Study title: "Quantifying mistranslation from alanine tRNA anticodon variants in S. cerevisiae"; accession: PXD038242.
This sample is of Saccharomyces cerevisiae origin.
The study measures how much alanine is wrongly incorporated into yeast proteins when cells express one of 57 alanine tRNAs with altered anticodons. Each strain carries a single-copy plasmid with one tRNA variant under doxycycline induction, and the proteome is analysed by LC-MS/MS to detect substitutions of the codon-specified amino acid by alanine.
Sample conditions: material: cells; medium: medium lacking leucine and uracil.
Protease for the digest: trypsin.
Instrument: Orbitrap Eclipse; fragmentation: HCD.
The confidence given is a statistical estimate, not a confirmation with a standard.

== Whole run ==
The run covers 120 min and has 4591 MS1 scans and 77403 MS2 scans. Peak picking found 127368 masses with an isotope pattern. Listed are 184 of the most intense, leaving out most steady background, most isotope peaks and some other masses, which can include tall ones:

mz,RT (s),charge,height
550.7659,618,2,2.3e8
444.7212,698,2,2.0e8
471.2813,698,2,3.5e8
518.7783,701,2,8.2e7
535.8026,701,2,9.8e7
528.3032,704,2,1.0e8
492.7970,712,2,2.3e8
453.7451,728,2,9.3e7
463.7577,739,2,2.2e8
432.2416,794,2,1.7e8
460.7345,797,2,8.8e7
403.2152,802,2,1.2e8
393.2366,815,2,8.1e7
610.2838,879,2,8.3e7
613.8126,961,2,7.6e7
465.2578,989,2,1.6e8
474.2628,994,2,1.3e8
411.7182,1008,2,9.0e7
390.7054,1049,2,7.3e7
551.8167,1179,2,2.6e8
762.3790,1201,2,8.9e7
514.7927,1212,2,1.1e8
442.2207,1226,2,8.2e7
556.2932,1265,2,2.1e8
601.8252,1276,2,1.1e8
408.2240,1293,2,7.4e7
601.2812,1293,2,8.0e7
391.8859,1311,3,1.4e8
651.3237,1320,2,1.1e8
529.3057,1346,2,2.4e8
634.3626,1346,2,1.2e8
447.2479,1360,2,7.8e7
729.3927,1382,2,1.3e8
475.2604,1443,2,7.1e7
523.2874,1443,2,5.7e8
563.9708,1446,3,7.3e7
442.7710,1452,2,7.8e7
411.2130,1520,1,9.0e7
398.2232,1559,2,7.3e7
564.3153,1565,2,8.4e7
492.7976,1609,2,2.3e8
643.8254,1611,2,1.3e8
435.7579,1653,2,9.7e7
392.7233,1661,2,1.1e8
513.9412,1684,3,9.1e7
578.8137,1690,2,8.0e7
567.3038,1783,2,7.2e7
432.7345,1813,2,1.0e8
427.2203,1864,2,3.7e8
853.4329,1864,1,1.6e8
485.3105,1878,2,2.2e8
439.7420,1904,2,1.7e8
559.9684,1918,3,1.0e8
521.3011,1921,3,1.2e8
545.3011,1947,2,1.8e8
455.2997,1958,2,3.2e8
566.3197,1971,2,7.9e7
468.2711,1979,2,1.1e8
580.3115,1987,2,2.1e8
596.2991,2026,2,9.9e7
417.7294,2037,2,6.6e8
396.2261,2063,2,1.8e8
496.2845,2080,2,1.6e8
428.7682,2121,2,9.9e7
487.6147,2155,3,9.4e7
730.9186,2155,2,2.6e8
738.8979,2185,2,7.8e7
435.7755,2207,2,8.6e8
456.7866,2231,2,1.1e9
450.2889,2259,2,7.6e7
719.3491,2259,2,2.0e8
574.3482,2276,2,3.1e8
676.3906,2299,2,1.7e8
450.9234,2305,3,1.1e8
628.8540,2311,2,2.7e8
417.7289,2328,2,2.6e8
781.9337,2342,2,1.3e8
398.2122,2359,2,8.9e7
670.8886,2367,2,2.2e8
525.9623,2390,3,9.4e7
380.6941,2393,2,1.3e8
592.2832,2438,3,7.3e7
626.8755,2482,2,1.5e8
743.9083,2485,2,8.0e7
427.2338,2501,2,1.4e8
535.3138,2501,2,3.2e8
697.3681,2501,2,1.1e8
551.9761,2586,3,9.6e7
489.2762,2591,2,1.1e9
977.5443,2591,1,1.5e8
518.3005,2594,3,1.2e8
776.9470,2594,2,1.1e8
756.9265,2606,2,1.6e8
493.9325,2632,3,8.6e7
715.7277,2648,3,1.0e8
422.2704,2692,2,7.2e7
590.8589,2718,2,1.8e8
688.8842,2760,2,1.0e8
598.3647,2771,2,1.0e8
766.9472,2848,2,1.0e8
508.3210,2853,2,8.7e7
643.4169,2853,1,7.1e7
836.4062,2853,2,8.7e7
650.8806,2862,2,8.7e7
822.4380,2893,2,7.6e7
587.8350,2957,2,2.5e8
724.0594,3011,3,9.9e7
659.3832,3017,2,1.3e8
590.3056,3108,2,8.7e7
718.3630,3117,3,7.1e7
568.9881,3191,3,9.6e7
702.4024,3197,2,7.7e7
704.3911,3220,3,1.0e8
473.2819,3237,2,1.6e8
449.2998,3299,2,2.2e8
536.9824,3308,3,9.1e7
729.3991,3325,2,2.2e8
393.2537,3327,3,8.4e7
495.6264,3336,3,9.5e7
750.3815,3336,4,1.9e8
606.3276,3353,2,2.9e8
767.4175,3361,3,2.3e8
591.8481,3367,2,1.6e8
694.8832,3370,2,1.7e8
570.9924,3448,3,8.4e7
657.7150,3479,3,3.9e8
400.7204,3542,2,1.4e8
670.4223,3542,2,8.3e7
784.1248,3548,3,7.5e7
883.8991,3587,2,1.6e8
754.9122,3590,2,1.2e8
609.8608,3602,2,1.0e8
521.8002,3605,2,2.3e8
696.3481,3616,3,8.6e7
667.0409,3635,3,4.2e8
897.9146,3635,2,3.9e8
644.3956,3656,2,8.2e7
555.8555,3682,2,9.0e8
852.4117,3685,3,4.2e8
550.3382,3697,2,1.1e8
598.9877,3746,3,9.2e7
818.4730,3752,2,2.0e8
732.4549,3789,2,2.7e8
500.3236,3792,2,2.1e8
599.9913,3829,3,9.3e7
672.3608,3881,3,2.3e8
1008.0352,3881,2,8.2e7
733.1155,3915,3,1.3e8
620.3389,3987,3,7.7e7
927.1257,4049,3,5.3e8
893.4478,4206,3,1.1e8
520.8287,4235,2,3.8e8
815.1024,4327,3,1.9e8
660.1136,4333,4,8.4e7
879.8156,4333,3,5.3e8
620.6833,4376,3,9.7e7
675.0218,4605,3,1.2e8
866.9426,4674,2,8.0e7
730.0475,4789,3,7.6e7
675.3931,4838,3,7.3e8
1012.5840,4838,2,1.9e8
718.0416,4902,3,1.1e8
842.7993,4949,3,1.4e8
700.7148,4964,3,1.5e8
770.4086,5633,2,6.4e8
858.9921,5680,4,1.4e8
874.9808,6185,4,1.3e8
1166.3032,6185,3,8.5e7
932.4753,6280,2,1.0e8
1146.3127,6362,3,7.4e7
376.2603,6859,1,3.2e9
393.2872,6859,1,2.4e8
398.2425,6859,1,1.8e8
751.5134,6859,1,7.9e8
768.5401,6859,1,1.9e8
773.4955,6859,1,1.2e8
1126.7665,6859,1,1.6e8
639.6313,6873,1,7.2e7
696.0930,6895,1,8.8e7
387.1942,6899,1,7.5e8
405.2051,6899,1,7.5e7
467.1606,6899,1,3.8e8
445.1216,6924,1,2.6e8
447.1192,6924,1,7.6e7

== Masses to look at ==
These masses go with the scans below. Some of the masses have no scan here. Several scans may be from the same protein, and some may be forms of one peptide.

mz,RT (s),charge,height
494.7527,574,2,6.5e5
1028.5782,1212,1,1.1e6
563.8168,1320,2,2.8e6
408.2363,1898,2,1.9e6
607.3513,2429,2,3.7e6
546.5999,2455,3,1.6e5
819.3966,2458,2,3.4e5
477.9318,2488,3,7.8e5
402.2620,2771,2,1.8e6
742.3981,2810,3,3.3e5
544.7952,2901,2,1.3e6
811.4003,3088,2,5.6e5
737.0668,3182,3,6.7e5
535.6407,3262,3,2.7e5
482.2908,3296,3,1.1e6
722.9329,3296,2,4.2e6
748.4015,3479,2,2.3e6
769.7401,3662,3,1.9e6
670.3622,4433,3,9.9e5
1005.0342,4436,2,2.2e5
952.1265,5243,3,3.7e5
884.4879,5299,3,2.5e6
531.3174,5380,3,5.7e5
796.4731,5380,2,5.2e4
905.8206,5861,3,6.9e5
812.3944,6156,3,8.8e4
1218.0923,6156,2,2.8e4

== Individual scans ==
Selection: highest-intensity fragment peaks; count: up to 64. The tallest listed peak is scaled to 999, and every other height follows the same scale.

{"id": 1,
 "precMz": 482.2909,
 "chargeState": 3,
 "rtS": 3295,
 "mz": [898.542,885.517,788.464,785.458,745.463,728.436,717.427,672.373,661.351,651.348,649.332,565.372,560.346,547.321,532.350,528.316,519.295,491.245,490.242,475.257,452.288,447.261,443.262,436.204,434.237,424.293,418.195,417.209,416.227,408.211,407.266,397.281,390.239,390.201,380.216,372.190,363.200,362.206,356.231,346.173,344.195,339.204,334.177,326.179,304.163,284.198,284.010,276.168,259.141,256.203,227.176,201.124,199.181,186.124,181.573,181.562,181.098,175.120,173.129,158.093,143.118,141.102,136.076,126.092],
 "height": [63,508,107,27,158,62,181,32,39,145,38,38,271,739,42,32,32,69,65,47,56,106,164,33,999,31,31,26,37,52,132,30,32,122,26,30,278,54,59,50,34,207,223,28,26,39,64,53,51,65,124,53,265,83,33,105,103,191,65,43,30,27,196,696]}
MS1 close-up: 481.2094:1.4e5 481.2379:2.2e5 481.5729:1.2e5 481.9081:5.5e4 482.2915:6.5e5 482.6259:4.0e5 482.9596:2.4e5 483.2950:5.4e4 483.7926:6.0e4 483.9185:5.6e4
Fragment matches:
175.120: y1 +R
276.168: y2 +T
363.200: y3 +S
434.237: y4 +A
547.321: y5 +I
717.427: y6 +K(ac)
788.464: y7 +A
885.517: y8 +P
443.262: y8^2
528.316: y9^2 +K(ac)
227.176: b2 +LL
390.239: b3 +Y
560.346: b4 +K(ac)
728.436: b6 +PA
898.542: b7 +K(ac)
158.093: y1-17
259.141: y2-17
346.173: y3-17
416.227: y4-18
417.209: y4-17
199.181: a2
532.350: a4
256.203: internal K(ac)I-28
284.198: internal K(ac)I
334.177: internal YK(ac)
339.204: internal K(ac)PA
447.261: internal LYK(ac)
452.288: internal PAK(ac)I
126.092: imm. K(ac)-17
136.076: imm. Y
143.118: imm. K(ac)
First choice: LLYK(ac)PAK(ac)IASTR
Estimated probability: 0.90

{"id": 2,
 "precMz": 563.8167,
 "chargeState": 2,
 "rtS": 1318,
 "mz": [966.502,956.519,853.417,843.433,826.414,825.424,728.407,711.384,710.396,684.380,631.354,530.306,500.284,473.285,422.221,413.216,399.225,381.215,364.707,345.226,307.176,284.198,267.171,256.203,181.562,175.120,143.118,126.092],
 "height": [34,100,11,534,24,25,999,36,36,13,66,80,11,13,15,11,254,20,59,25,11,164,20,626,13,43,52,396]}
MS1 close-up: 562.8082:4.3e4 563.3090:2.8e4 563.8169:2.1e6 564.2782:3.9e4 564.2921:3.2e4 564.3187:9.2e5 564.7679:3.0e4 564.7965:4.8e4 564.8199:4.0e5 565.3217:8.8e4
Fragment matches:
175.120: y1 +R
345.226: y2 +K(ac)
473.285: y3 +Q
530.306: y4 +G
631.354: y5 +T
728.407: y6 +P
364.707: y6^2
843.433: y7 +D
422.221: y7^2
956.519: y8 +L
284.198: b2 +K(ac)L
399.225: b3 +D
307.176: y5-18^2
710.396: y6-18
711.384: y6-17
825.424: y7-18
826.414: y7-17
413.216: y7-18^2
267.171: b2-17
381.215: b3-18
143.118: a1
256.203: a2
126.092: imm. K(ac)-17
First choice: K(ac)LDPTGQK(ac)R
Estimated probability: 0.90

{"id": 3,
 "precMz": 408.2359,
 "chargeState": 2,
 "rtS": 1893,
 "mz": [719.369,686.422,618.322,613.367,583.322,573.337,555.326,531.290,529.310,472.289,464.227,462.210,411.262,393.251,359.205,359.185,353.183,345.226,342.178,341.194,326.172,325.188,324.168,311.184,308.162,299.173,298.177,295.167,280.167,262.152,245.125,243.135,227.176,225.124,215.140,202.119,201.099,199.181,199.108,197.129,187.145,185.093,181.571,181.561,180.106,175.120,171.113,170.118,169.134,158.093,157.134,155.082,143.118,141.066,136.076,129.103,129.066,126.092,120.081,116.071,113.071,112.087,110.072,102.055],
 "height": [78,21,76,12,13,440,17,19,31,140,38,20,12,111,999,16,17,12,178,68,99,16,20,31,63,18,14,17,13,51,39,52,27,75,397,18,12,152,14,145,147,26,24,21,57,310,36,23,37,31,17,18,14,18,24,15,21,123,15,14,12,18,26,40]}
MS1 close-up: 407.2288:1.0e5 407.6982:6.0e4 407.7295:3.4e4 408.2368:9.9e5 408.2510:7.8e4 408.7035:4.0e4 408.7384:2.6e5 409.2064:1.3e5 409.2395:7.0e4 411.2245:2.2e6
Fragment matches:
175.120: y1 +R
262.152: y2 +S
359.205: y3 +P
472.289: y4 +I
573.337: y5 +T
686.422: y6 +L
243.135: b2 +EL
158.093: y1-17
245.125: y2-17
341.194: y3-18
342.178: y3-17
555.326: y5-18
225.124: b2-18
326.172: b3-18
102.055: a1
215.140: a2
185.093: internal PS
280.167: internal IPS-18
298.177: internal IPS
112.087: imm. R-17
First choice: ELTIPSR
Estimated probability: 0.99

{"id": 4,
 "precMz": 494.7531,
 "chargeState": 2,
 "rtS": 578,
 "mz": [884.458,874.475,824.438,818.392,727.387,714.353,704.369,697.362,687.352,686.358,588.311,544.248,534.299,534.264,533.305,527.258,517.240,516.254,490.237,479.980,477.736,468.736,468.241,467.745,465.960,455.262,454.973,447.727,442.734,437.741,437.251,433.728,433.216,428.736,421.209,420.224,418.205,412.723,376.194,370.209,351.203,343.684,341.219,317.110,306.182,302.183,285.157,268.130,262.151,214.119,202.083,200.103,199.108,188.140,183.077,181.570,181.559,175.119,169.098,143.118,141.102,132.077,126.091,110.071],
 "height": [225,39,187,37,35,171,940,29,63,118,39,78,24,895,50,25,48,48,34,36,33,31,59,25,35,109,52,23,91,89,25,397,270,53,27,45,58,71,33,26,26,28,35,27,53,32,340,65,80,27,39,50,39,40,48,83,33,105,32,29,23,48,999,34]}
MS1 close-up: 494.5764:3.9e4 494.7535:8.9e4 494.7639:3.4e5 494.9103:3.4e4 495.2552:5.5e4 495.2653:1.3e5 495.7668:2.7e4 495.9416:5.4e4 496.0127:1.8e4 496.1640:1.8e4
Fragment matches: -
First choice: no reliable match

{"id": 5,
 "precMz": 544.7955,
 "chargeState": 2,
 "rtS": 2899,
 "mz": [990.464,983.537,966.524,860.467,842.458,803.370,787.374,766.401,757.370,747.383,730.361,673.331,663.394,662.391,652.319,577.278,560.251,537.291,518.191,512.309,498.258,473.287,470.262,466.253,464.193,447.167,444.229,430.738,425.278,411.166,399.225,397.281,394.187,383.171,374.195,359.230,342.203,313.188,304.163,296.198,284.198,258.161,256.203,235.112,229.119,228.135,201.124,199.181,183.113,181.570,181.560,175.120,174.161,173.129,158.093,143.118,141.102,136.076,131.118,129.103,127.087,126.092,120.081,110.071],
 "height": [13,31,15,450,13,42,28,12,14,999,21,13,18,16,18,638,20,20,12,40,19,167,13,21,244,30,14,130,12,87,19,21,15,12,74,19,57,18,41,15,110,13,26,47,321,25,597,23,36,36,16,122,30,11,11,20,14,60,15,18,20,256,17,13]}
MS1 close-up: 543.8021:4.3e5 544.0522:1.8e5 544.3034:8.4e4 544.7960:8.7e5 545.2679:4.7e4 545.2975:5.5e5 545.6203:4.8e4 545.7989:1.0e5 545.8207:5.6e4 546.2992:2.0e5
Fragment matches:
175.120: y1 +R
304.163: y2 +E
464.193: y3 +C(cam)
577.278: y4 +L
747.383: y5 +K(ac)
374.195: y5^2
860.467: y6 +I
430.738: y6^2
229.119: b2 +DL
342.203: b3 +I
512.309: b4 +K(ac)
158.093: y1-17
447.167: y3-17
560.251: y4-17
730.361: y5-17
842.458: y6-18
201.124: a2
256.203: internal IK(ac)-28
284.198: internal IK(ac)
397.281: internal LIK(ac)
444.229: internal K(ac)LC(cam)
126.092: imm. K(ac)-17
143.118: imm. K(ac)
First choice: DLIK(ac)LC(cam)ER
Estimated probability: 0.99

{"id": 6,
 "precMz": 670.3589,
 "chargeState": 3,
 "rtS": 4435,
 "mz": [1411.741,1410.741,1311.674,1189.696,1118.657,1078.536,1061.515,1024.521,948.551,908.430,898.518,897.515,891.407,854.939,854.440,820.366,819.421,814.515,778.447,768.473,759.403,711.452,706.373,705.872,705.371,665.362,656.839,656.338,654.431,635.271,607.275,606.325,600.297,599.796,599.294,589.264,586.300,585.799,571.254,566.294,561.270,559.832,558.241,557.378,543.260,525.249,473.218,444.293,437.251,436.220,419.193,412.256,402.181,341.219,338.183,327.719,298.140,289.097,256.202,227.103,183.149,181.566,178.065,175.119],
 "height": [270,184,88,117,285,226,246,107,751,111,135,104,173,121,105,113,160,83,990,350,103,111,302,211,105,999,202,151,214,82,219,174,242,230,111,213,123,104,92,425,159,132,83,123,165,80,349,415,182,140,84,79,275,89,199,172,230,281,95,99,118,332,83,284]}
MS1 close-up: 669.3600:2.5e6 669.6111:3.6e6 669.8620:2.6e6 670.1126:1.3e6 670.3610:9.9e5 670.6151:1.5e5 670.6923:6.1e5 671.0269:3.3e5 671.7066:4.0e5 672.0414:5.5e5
Fragment matches:
175.119: y1 +R
338.183: y2 +Y
437.251: y3 +V
566.294: y4 +E
665.362: y5 +V
778.447: y6 +I
948.551: y7 +K(ac)
1118.657: y8 +K(ac)
559.832: y8^2
1189.696: y9 +A
289.097: b2 +C(cam)Q
402.181: b3 +I
473.218: b4 +A
820.366: b7 +PSY
891.407: b8 +A
1061.515: b9 +K(ac)
341.219: internal K(ac)K(ac)
412.256: internal AK(ac)K(ac)
419.193: internal APSY
759.403: internal PSYAK(ac)K(ac)
First choice: C(cam)QIAPSYAK(ac)K(ac)IVEVYR
Estimated probability: 0.90

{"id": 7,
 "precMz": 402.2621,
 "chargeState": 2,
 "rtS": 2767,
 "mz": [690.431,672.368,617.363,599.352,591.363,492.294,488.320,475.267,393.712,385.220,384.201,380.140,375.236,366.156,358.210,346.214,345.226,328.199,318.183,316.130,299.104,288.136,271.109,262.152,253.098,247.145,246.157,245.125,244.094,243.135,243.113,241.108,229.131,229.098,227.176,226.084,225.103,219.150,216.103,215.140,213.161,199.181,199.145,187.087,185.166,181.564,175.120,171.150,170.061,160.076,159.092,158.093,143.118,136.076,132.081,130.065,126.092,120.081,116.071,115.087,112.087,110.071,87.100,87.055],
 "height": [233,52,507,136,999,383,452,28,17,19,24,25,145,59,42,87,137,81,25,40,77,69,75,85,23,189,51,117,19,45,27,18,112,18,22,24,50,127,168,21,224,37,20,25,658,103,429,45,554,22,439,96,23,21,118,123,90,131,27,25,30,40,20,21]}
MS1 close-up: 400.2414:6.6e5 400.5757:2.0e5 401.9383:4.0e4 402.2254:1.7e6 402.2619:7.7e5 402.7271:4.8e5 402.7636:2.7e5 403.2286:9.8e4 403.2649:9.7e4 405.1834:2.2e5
Fragment matches:
175.120: y1 +R
246.157: y2 +A
345.226: y3 +V
492.294: y4 +F
591.363: y5 +V
690.431: y6 +V
213.161: b2 +IV
158.093: y1-17
229.131: y2-17
328.199: y3-17
475.267: y4-17
185.166: a2
171.150: internal VV-28
199.145: internal VV
219.150: internal VF-28
247.145: internal VF
318.183: internal FVA
346.214: internal VVF
112.087: imm. R-17
120.081: imm. F
First choice: IVVFVAR
Estimated probability: 0.99

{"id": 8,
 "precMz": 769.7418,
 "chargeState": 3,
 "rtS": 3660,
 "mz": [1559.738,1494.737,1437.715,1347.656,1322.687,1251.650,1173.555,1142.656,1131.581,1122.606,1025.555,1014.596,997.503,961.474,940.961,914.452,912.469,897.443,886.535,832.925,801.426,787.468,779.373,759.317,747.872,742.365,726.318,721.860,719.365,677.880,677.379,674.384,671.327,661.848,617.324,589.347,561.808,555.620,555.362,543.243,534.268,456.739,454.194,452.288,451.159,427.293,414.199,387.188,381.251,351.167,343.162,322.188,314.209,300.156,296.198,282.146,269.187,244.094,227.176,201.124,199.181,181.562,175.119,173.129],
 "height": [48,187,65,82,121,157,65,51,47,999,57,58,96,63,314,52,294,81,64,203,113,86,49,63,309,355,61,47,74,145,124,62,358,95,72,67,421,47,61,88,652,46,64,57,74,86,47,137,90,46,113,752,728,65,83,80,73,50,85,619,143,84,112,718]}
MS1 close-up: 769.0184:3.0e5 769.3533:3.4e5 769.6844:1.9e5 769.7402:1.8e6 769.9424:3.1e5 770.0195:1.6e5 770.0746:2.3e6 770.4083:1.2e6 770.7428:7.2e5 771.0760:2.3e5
Fragment matches:
175.119: y1 +R
322.188: y2 +F
534.268: y4 +PD
671.327: y5 +H
742.365: y6 +A
912.469: y7 +K(ac)
456.739: y7^2
1025.555: y8 +I
1122.606: y9 +P
561.808: y9^2
1251.650: y10 +E
1322.687: y11 +A
661.848: y11^2
1437.715: y12 +D
719.365: y12^2
1494.737: y13 +G
747.872: y13^2
832.925: y14^2 +K(ac)
897.443: y15^2 +E
940.961: y16^2 +S
997.503: y17^2 +L
201.124: b2 +SI
314.209: b3 +L
427.293: b4 +L
617.324: y10-18^2
296.198: b3-18
173.129: a2
199.181: internal IL-28
227.176: internal IL
244.094: internal GDA
282.146: internal EK(ac)-18
300.156: internal EK(ac)
343.162: internal K(ac)GD
381.251: internal PIK(ac)
387.188: internal SEK(ac)
414.199: internal K(ac)GDA
452.288: internal PIK(ac)A
589.347: internal PIK(ac)AH
First choice: SILLSEK(ac)GDAEPIK(ac)AHPDFR
Estimated probability: 0.90

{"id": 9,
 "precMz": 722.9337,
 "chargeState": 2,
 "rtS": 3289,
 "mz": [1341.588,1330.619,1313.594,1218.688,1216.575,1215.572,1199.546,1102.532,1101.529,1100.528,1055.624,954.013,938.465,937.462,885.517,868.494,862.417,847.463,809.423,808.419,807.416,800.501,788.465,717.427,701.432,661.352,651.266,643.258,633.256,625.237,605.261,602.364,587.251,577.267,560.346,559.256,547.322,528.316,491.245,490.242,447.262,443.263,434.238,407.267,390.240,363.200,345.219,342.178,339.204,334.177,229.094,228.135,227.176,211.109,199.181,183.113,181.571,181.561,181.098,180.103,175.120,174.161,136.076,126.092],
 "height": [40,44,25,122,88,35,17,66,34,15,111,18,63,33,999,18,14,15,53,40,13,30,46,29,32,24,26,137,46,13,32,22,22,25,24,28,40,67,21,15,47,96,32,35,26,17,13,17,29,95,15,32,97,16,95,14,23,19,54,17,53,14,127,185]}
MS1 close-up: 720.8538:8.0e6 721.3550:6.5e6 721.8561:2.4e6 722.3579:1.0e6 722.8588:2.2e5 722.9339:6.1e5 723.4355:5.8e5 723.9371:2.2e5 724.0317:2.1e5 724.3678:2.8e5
Same neutral mass as scan 1, in a different charge state and at about the same time. Recurring here: that scan's y3, y4, y5, y6, y7, y8, y8^2 and y9^2.
Fragment matches:
175.120: y1 +R
363.200: y3 +ST
434.238: y4 +A
547.322: y5 +I
717.427: y6 +K(ac)
788.465: y7 +A
885.517: y8 +P
443.263: y8^2
1055.624: y9 +K(ac)
528.316: y9^2
1218.688: y10 +Y
227.176: b2 +LL
390.240: b3 +Y
560.346: b4 +K(ac)
868.494: y8-17
199.181: a2
334.177: internal YK(ac)
339.204: internal K(ac)PA
447.262: internal LYK(ac)
126.092: imm. K(ac)-17
136.076: imm. Y
First choice: LLYK(ac)PAK(ac)IASTR
Estimated probability: 0.90

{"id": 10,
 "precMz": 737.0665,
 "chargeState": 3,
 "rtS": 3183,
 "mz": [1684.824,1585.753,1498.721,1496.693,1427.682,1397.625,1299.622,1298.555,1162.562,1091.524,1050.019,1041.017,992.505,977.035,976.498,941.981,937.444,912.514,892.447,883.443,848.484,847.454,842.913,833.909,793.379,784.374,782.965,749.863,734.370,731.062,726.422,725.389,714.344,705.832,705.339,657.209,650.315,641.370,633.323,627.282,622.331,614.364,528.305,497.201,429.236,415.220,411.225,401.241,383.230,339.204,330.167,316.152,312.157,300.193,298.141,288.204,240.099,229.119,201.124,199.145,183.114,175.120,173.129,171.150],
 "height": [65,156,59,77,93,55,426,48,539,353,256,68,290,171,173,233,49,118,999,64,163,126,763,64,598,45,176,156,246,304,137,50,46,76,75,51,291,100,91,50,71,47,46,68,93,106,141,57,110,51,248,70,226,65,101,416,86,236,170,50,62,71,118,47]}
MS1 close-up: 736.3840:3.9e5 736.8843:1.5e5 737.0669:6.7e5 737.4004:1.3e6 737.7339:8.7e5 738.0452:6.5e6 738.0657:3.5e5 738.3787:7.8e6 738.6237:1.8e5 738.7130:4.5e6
Fragment matches:
175.120: y1 +R
614.364: y6
641.370: y12^2
726.422: y13^2 +K(ac)
782.965: y14^2 +L
848.484: y15^2 +M
912.514: y16^2 +Q
977.035: y17^2 +E
240.099: b2-17
497.201: b4-17
731.062: prec-18^3
First choice: QQEQMLK(ac)SRPDIVIATPGR
Estimated probability: 0.90

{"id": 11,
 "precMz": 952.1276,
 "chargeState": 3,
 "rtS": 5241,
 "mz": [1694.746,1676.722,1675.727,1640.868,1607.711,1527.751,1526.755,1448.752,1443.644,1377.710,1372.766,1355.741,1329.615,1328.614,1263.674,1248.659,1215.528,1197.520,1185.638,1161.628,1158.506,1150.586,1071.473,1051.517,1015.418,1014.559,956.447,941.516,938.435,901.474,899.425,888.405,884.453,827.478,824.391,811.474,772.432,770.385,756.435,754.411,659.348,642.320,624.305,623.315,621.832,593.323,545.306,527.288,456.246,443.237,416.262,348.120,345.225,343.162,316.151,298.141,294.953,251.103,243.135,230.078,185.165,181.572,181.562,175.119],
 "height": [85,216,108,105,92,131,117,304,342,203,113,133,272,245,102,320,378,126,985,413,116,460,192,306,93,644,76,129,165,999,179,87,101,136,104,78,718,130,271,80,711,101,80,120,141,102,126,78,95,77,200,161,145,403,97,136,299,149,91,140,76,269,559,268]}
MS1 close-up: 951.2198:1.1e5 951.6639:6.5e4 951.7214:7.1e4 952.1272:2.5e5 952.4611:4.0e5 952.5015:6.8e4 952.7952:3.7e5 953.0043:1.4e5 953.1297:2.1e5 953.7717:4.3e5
Fragment matches:
175.119: y1 +R
345.225: y2 +K(ac)
416.262: y3 +A
545.306: y4 +E
659.348: y5 +N
772.432: y6 +L
901.474: y7 +E
1014.559: y8 +L
1161.628: y9 +F
1248.659: y10 +S
1526.755: y12 +DY
316.151: b3 +DSL
623.315: b6 +LGH
770.385: b7 +F
899.425: b8 +E
956.447: b9 +G
1071.473: b10 +D
1158.506: b11 +S
1215.528: b12 +G
1328.614: b13 +I
1443.644: b14 +D
642.320: y5-17
884.453: y7-17
298.141: b3-18
938.435: b9-18
1197.520: b12-18
1675.727: b16-18
243.135: internal LE
251.103: internal YS
1329.615: b13 iso1
1527.751: y12 iso1
1676.722: b16-18 iso1
First choice: DSLLGHFEGDSGIDYSFLELNEAK(ac)R
Estimated probability: 0.99
Likely interfering peptide: NDLLANIVLNSTAFENR, charge 2, m/z 952.50; its peaks: b2 230.078, b3 343.162, b4 456.246, b7 754.411, y7 824.391, y9 1051.517, y10 1150.586, y11 1263.674, y12 1377.710, y13 1448.752

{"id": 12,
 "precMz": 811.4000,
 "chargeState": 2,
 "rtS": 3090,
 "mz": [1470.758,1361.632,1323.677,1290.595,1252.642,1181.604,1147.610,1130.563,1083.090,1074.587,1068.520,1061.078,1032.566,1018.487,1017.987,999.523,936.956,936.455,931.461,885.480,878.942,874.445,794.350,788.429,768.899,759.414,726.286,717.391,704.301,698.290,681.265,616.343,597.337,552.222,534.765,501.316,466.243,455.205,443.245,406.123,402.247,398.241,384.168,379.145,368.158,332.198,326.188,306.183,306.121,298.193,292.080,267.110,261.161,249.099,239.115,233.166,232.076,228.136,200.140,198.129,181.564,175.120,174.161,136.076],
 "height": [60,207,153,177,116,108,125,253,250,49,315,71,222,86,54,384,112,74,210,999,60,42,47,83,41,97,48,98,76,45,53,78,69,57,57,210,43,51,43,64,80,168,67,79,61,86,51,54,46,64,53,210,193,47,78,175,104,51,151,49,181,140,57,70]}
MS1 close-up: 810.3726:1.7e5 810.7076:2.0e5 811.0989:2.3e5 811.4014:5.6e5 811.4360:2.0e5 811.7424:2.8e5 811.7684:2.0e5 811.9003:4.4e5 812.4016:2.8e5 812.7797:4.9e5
Fragment matches:
175.120: y1 +R
402.247: y3 +GK(ac)
501.316: y4 +V
616.343: y5 +D
717.391: y6 +T
788.429: y7 +A
885.480: y8 +P
443.245: y8^2
999.523: y9 +N
1130.563: y10 +M
1290.595: y11 +C(cam)
1361.632: y12 +A
261.161: b2 +IF
332.198: b3 +A
233.166: a2
200.140: internal GK(ac)-28
228.136: internal GK(ac)
232.076: internal AC(cam)
292.080: internal C(cam)M
379.145: internal FAC(cam)
406.123: internal C(cam)MN
First choice: IFAC(cam)MNPATDVGK(ac)R
Estimated probability: 0.99

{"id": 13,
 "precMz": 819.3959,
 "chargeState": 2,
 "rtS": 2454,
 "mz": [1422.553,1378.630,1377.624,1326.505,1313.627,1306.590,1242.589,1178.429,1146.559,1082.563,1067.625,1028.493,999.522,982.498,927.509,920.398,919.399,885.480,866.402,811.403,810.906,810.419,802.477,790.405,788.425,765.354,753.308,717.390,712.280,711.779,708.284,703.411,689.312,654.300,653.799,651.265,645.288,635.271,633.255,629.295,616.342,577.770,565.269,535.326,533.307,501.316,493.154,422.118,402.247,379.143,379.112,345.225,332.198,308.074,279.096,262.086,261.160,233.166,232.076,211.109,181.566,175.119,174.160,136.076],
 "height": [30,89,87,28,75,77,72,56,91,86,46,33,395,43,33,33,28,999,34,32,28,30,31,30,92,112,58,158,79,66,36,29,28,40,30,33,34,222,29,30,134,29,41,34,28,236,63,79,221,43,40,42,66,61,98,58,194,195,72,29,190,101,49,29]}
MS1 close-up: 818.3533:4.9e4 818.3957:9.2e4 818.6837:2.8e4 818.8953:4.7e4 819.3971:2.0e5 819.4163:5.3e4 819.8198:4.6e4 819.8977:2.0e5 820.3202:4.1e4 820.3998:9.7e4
Compared with scan 12, this peptide measures about 15.99 Da heavier. The peaks in common include scan 12's y1, y3, y4, y5, y6, y7, y8 and y9. Moved by the same mass: scan 12's y10 to 1146.559, y11 to 1306.590, y12 to 1377.624.
Fragment matches:
175.119: y1 +R
345.225: y2 +K(ac)
402.247: y3 +G
501.316: y4 +V
616.342: y5 +D
717.390: y6 +T
788.425: y7 +A
885.480: y8 +P
999.522: y9 +N
1146.559: y10 +M(ox)
1306.590: y11 +C(cam)
653.799: y11^2
1377.624: y12 +A
689.312: y12^2
261.160: b2 +IF
332.198: b3 +A
753.308: b6 +C(cam)M(ox)N
982.498: y9-17
1082.563: y10-64
565.269: y10-17^2
1242.589: y11-64
645.288: y11-17^2
1313.627: y12-64
233.166: a2
232.076: internal AC(cam)
262.086: internal M(ox)N
308.074: internal C(cam)M(ox)
379.112: internal AC(cam)M(ox)
379.143: internal FAC(cam)
422.118: internal C(cam)M(ox)N
493.154: internal AC(cam)M(ox)N
654.300: y11^2 iso1
1378.630: y12 iso1
First choice: IFAC(cam)M(ox)NPATDVGK(ac)R
Estimated probability: 0.99

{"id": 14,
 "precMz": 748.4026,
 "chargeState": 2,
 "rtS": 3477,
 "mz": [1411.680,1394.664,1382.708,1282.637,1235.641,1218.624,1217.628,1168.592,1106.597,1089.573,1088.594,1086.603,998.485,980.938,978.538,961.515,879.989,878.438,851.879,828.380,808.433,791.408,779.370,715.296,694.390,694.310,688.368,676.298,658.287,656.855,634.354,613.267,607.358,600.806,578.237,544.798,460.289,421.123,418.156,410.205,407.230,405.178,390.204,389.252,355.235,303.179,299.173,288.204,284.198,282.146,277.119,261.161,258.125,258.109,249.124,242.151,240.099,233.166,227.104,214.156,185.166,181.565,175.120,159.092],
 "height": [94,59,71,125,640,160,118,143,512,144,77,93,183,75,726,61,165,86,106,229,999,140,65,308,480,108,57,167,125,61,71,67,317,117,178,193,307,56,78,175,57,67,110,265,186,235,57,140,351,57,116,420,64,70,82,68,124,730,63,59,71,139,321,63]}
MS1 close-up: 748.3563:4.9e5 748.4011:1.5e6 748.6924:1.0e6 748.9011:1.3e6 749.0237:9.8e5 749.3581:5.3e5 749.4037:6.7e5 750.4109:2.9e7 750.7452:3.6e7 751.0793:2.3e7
Fragment matches:
175.120: y1 +R
288.204: y2 +L
389.252: y3 +T
460.289: y4 +A
607.358: y5 +F
694.390: y6 +S
808.433: y7 +N
978.538: y8 +K(ac)
1106.597: y9 +Q
1235.641: y10 +E
1382.708: y11 +F
261.161: b2 +LF
390.204: b3 +E
688.368: b5 +QK(ac)
791.408: y7-17
961.515: y8-17
1088.594: y9-18
1089.573: y9-17
544.798: y9-18^2
1217.628: y10-18
1218.624: y10-17
233.166: a2
240.099: internal EQ-18
249.124: internal FE-28
258.109: internal EQ
277.119: internal FE
299.173: internal QK(ac)
405.178: internal FEQ
First choice: LFEQK(ac)NSFATLR
Estimated probability: 0.99

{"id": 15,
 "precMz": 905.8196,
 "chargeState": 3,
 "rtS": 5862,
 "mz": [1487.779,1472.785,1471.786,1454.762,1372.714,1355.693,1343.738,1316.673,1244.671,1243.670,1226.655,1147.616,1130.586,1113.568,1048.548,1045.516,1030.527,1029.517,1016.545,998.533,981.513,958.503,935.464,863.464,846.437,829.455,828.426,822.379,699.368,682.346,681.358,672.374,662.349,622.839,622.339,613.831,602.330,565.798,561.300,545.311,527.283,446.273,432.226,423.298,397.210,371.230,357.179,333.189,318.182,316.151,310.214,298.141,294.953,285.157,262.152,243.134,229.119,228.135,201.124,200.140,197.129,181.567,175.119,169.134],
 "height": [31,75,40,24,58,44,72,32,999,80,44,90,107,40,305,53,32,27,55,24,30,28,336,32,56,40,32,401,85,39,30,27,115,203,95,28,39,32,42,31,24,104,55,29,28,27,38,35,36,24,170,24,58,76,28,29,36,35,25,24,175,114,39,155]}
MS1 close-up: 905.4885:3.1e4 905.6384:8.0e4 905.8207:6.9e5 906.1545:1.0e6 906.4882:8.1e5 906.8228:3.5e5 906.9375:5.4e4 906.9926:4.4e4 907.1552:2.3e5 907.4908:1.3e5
Fragment matches:
175.119: y1 +R
262.152: y2 +S
333.189: y3 +A
446.273: y4 +L
561.300: y5 +D
662.349: y6 +T
822.379: y7 +C(cam)
935.464: y8 +I
1048.548: y9 +L
1147.616: y10 +V
1244.671: y11 +P
622.839: y11^2
1343.738: y12 +V
672.374: y12^2
1472.785: y13 +E
229.119: b2 +LD
316.151: b3 +S
699.368: b6 +VNK(ac)
846.437: b7 +F
1016.545: b8 +K(ac)
1130.586: b9 +N
565.798: b9^2
1243.670: b10 +L
622.339: b10^2
1372.714: b11 +E
1471.786: b12 +V
298.141: b3-18
397.210: b4-18
681.358: b6-18
682.346: b6-17
828.426: b7-18
998.533: b8-18
1113.568: b9-17
1226.655: b10-17
613.831: b10-17^2
1355.693: b11-17
1454.762: b12-17
201.124: a2
169.134: internal VP-28
197.129: internal VP
200.140: internal NL-28
228.135: internal NL
243.134: internal LE
285.157: internal NK(ac)
310.214: internal PVL
318.182: internal K(ac)F
357.179: internal NLE
423.298: internal PVLI
432.226: internal NK(ac)F
527.283: internal K(ac)NLE
545.311: internal FK(ac)NL
602.330: internal NK(ac)FK(ac)
First choice: LDSVNK(ac)FK(ac)NLEVPVLIC(cam)TDLASR
Estimated probability: 0.85

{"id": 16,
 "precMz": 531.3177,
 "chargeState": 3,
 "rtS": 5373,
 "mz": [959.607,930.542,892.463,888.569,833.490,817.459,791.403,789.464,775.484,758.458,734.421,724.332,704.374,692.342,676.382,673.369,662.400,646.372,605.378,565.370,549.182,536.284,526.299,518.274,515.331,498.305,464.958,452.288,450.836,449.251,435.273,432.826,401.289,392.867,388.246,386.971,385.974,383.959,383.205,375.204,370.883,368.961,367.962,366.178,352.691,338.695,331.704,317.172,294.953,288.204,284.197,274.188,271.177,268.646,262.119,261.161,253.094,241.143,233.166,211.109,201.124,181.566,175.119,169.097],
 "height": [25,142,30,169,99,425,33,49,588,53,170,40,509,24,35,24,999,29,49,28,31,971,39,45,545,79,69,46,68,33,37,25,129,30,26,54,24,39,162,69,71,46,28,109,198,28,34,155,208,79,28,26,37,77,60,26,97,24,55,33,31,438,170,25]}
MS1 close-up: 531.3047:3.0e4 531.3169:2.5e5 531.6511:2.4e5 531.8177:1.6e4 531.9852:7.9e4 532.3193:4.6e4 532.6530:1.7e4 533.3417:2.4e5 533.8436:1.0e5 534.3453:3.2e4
Fragment matches:
175.119: y1 +R
288.204: y2 +I
401.289: y3 +L
515.331: y4 +N
662.400: y5 +F
331.704: y5^2
775.484: y6 +L
388.246: y6^2
888.569: y7 +L
959.607: y8 +A
253.094: b2 +DH
366.178: b3 +L
536.284: b4 +K(ac)
268.646: b4^2
317.172: b5^2 +P
704.374: b6 +A
352.691: b6^2
817.459: b7 +L
930.542: b8 +L
271.177: y2-17
498.305: y4-17
758.458: y6-17
605.378: y10-17^2
518.274: b4-18
676.382: a6
789.464: a7
169.097: internal PA
233.166: internal LF-28
261.161: internal LF
262.119: internal FN
284.197: internal LK(ac)
375.204: internal LFN
452.288: internal LK(ac)PA
First choice: DHLK(ac)PALLFNLIR
Estimated probability: 0.99

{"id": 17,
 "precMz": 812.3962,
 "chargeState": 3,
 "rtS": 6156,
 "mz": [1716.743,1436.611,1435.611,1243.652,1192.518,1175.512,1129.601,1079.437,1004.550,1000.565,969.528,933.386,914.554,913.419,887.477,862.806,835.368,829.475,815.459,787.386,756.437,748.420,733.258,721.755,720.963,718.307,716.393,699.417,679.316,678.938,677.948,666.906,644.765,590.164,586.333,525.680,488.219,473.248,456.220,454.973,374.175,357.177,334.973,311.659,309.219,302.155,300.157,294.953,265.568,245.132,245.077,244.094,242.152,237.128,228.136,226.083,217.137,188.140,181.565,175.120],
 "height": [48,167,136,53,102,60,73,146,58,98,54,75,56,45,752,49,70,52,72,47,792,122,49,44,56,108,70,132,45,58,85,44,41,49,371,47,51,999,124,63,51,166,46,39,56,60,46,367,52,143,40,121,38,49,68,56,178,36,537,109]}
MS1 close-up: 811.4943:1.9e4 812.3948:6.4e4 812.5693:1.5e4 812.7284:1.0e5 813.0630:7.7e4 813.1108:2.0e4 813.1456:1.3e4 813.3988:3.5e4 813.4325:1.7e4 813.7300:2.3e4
Fragment matches:
175.120: y1 +R
473.248: y4 +PSN
237.128: y4^2
586.333: y5 +L
699.417: y6 +L
756.437: y7 +G
887.477: y8 +M
1000.565: y9 +I
1129.601: y10 +E
1243.652: y11 +N
245.132: b2 +ML
374.175: b3 +E
835.368: b7
1079.437: b9 +DE
1192.518: b10 +L
1435.611: b12 +NE
456.220: y4-17
217.137: a2
228.136: internal LN
244.094: internal QD
245.077: internal DE
302.155: internal IMG
357.177: internal ELN
488.219: internal NEIM
1436.611: b12 iso1
First choice: MLEEGFQDELNEIMGLLPSNR
Estimated probability: 0.99

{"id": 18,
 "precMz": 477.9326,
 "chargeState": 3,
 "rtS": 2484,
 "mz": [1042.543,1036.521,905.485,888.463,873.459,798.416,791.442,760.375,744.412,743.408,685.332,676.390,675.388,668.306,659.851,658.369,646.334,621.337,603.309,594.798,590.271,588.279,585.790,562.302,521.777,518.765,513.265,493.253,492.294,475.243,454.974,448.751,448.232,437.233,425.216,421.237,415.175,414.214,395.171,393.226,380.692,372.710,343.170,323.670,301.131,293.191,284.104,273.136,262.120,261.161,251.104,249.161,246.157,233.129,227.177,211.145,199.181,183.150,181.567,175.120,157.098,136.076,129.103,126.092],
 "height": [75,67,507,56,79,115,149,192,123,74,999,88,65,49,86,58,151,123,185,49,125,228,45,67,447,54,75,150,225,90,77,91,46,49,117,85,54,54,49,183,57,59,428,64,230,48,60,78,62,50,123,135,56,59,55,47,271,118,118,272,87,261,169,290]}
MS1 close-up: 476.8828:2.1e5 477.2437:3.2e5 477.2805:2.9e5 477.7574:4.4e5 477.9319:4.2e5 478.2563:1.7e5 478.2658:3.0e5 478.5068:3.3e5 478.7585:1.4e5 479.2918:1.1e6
Fragment matches:
175.120: y1 +R
246.157: y2 +A
393.226: y3 +F
492.294: y4 +V
621.337: y5 +E
791.442: y6 +K(ac)
905.485: y7 +N
1042.543: y8 +H
521.777: y8^2
603.309: y9^2 +Y
659.851: y10^2 +L
227.177: b2 +LL
888.463: y7-17
513.265: y8-17^2
594.798: y9-17^2
199.181: a2
414.214: internal LYH
415.175: internal YHN
126.092: imm. K(ac)-17
136.076: imm. Y
First choice: LLYHNK(ac)EVFAR
Estimated probability: 0.99

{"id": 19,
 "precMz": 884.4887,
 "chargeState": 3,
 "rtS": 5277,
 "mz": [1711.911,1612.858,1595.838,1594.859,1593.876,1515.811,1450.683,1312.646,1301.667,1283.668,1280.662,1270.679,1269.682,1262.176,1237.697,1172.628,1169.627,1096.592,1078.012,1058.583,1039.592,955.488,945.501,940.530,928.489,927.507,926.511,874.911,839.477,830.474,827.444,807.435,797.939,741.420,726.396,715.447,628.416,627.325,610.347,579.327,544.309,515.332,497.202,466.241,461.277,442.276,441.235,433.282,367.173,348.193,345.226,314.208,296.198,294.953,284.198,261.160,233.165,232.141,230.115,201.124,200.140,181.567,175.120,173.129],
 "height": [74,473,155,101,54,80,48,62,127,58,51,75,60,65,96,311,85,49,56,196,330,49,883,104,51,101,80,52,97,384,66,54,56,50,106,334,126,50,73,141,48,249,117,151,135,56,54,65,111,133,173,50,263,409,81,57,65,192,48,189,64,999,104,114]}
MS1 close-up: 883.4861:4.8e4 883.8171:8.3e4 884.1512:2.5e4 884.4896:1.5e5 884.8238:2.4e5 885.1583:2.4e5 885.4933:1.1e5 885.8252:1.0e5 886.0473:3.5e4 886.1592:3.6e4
Fragment matches:
175.120: y1 +R
232.141: y2 +G
345.226: y3 +I
515.332: y4 +K(ac)
628.416: y5 +I
715.447: y6 +S
830.474: y7 +D
945.501: y8 +D
1058.583: y9 +L
1172.628: y10 +N
1301.667: y11 +E
1515.811: y13 +TL
1612.858: y14 +P
1711.911: y15 +V
1169.627: y20^2
1269.682: y22^2 +SL
201.124: b2 +IS
314.208: b3 +L
461.277: b4 +F
940.530: b8
1039.592: b9 +V
1237.697: b11 +PT
1593.876: b14 +LEN
1283.668: y11-18
1594.859: y14-18
1595.838: y14-17
296.198: b3-18
610.347: b11-18^2
173.129: a2
433.282: a4
230.115: internal TQ
233.165: internal LF-28
261.160: internal LF
284.198: internal IK(ac)
348.193: internal SLF
367.173: internal TQH
441.235: internal PTLE
466.241: internal TQHV
First choice: ISLFLTQHVPTLENLDDSIK(ac)IGR
Estimated probability: 0.99

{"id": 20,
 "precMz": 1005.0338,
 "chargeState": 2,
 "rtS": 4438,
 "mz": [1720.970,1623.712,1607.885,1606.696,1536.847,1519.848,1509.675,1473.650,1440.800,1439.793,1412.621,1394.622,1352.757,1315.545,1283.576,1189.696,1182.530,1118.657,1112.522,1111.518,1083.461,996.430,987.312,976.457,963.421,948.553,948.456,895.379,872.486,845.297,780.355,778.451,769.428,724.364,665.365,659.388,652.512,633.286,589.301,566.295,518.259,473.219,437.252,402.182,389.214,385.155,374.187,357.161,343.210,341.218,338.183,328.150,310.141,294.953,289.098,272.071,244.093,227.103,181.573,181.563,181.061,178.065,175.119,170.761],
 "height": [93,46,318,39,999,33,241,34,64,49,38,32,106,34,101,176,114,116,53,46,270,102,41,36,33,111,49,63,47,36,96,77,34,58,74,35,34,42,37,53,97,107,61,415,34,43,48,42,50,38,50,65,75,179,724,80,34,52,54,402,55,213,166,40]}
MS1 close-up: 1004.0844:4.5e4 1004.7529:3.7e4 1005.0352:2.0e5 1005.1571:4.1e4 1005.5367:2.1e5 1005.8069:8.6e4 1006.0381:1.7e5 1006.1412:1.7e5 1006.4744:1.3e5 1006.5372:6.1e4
Same neutral mass as scan 6, at another charge and at about the same time. Recurring here: that scan's y2, y3, y4, y5, y6, y7, y8 and y9.
Fragment matches:
175.119: y1 +R
338.183: y2 +Y
437.252: y3 +V
566.295: y4 +E
665.365: y5 +V
778.451: y6 +I
948.553: y7 +K(ac)
1118.657: y8 +K(ac)
1189.696: y9 +A
1352.757: y10 +Y
1439.793: y11 +S
1536.847: y12 +P
1607.885: y13 +A
1720.970: y14 +I
289.098: b2 +C(cam)Q
402.182: b3 +I
473.219: b4 +A
272.071: b2-17
385.155: b3-17
374.187: a3
341.218: internal K(ac)K(ac)
589.301: internal PSYAK(ac)
1440.800: y11 iso1
First choice: C(cam)QIAPSYAK(ac)K(ac)IVEVYR
Estimated probability: 0.90

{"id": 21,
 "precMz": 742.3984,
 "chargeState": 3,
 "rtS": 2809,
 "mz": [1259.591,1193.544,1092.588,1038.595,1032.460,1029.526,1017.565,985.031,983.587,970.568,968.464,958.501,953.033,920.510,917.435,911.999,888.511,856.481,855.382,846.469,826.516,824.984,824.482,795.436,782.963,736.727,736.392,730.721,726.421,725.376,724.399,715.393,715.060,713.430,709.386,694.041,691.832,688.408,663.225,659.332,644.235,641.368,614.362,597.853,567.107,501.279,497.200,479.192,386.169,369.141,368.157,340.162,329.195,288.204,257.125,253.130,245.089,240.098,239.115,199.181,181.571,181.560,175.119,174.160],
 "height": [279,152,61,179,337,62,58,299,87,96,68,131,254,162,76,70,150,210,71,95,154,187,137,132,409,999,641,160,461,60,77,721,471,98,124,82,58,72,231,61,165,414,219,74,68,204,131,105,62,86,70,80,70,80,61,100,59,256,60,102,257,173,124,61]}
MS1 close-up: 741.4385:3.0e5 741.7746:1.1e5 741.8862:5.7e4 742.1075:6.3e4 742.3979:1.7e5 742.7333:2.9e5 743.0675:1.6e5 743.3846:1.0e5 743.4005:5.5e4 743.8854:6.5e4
Against scan 10, this peptide measures about 16.00 Da heavier. Shared peaks include that scan's y1, y6, y12^2, y13^2 and y14^2. Shifted by that mass, divided by the ion's charge: scan 10's y15^2 to 856.481, y16^2 to 920.510, y17^2 to 985.031.
Fragment matches:
175.119: y1 +R
329.195: y3 +PG
501.279: y5 +AT
614.362: y6 +I
713.430: y7 +V
826.516: y8 +I
1038.595: y10 +PD
597.853: y11^2 +R
641.368: y12^2 +S
726.421: y13^2 +K(ac)
782.963: y14^2 +L
856.481: y15^2 +M(ox)
920.510: y16^2 +Q
985.031: y17^2 +E
257.125: b2 +QQ
386.169: b3 +E
824.482: y15-64^2
888.511: y16-64^2
911.999: y16-17^2
953.033: y17-64^2
239.115: b2-18
240.098: b2-17
368.157: b3-18
369.141: b3-17
497.200: b4-17
644.235: b5-17
736.392: prec-18^3
736.727: prec-17^3
824.984: y15-64^2 iso1
First choice: QQEQM(ox)LK(ac)SRPDIVIATPGR
Estimated probability: 0.99

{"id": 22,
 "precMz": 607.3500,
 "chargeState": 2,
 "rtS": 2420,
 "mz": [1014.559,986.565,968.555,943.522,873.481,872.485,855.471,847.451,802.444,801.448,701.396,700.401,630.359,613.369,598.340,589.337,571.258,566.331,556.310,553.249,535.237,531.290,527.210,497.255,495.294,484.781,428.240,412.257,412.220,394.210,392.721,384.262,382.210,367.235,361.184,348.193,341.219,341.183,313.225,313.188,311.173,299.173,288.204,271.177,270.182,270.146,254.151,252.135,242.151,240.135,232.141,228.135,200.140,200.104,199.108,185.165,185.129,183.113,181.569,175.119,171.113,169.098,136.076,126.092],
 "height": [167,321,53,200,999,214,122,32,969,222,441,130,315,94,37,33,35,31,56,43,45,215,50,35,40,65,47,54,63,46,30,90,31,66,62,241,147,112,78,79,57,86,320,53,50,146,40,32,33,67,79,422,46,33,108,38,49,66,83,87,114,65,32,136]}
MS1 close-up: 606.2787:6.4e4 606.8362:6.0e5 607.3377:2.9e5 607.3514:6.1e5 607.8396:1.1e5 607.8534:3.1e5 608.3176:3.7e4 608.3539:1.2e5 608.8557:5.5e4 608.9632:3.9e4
Fragment matches:
175.119: y1 +R
232.141: y2 +G
361.184: y3 +E
531.290: y4 +K(ac)
630.359: y5 +V
701.396: y6 +A
802.444: y7 +T
873.481: y8 +A
986.565: y9 +L
228.135: b3 +AGV
341.219: b4 +L
412.257: b5 +A
392.721: y7-18^2
855.471: y8-18
428.240: y8-18^2
968.555: y9-18
484.781: y9-18^2
495.294: b6-18
566.331: b7-18
200.140: a3
313.225: a4
384.262: a5
598.340: prec-18^2
171.113: internal AV
185.129: internal LA
270.182: internal VK(ac)
126.092: imm. K(ac)-17
First choice: AGVLATAVK(ac)EGR
Estimated probability: 0.99
Likely interfering peptide: TPAAATSPIDIR, charge 2, m/z 606.83; its peaks: b2 199.108, b3 270.146, y2 288.204, b4 341.183, b5 412.220, y5 613.369, y6 700.401, y7 801.448, y8 872.485, y9 943.522, y10 1014.559

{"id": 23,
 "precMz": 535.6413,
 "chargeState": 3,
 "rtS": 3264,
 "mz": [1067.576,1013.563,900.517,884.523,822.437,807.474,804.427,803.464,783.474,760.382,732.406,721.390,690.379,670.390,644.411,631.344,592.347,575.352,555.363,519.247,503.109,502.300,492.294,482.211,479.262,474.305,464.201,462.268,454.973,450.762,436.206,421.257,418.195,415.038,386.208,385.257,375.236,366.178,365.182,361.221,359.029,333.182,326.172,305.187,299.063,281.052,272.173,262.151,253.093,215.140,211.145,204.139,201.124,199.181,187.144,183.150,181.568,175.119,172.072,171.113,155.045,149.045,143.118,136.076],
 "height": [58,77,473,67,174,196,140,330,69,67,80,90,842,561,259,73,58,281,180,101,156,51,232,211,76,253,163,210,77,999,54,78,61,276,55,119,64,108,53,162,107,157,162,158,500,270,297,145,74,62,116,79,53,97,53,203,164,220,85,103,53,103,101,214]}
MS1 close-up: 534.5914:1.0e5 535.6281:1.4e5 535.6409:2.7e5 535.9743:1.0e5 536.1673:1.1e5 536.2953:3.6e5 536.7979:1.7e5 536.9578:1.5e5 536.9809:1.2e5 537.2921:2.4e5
Fragment matches:
175.119: y1 +R
272.173: y2 +P
385.257: y3 +I
555.363: y4 +K(ac)
670.390: y5 +D
783.474: y6 +I
884.523: y7 +T
1013.563: y8 +E
479.262: b4
592.347: b5 +L
721.390: b6 +E
822.437: b7 +T
804.427: b7-18
199.181: a2
143.118: imm. K(ac)
First choice: IIDHLETIDK(ac)IPR
Estimated probability: 0.99

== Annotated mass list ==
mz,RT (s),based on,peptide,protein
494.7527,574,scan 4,not assigned,-
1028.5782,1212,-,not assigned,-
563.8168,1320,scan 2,K(ac)LDPTGQK(ac)R,DRS1
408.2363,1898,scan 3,ELTIPSR,MDN1
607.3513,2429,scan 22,AGVLATAVK(ac)EGR,MDN1
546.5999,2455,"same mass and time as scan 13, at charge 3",IFAC(cam)M(ox)NPATDVGK(ac)R,MDN1
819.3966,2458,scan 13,IFAC(cam)M(ox)NPATDVGK(ac)R,MDN1
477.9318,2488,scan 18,LLYHNK(ac)EVFAR,MDN1
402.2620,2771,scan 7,IVVFVAR,DRS1
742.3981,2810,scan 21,QQEQM(ox)LK(ac)SRPDIVIATPGR,DRS1
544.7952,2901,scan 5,DLIK(ac)LC(cam)ER,MDN1
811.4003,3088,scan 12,IFAC(cam)MNPATDVGK(ac)R,MDN1
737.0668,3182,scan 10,QQEQMLK(ac)SRPDIVIATPGR,DRS1
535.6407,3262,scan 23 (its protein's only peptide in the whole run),IIDHLETIDK(ac)IPR,DOT1 (rests on one peptide)
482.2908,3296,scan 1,LLYK(ac)PAK(ac)IASTR,DRS1
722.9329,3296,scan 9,LLYK(ac)PAK(ac)IASTR,DRS1
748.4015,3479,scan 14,LFEQK(ac)NSFATLR,MDN1
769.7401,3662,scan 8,SILLSEK(ac)GDAEPIK(ac)AHPDFR,MDN1
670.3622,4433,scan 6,C(cam)QIAPSYAK(ac)K(ac)IVEVYR,MDN1
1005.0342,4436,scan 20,C(cam)QIAPSYAK(ac)K(ac)IVEVYR,MDN1
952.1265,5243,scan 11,DSLLGHFEGDSGIDYSFLELNEAK(ac)R,MDN1
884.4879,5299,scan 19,ISLFLTQHVPTLENLDDSIK(ac)IGR,MDN1
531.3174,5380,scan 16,DHLK(ac)PALLFNLIR,DRS1
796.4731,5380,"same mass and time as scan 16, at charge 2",DHLK(ac)PALLFNLIR,DRS1
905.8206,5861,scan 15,LDSVNK(ac)FK(ac)NLEVPVLIC(cam)TDLASR,DRS1
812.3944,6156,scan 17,MLEEGFQDELNEIMGLLPSNR,DRS1
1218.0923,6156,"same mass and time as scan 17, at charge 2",MLEEGFQDELNEIMGLLPSNR,DRS1

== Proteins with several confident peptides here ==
- Scans 1, 2, 7, 9, 10, 15, 16, 17 and 21: 7 peptides of ATP-dependent RNA helicase DRS1 (DRS1, P32892). These scans cover residues 293-304, 345-363, 390-410, 460-488 and 519-541 of its 752 residues.
- Scans 3, 5, 6, 8, 11, 12, 13, 14, 18, 19, 20 and 22: 10 peptides of Midasin (MDN1, Q12019). These scans cover residues 142-152, 206-230, 369-380, 406-412, 516-523, 584-606, 853-886, 1235-1250 and 1261-1272 of its 4910 residues.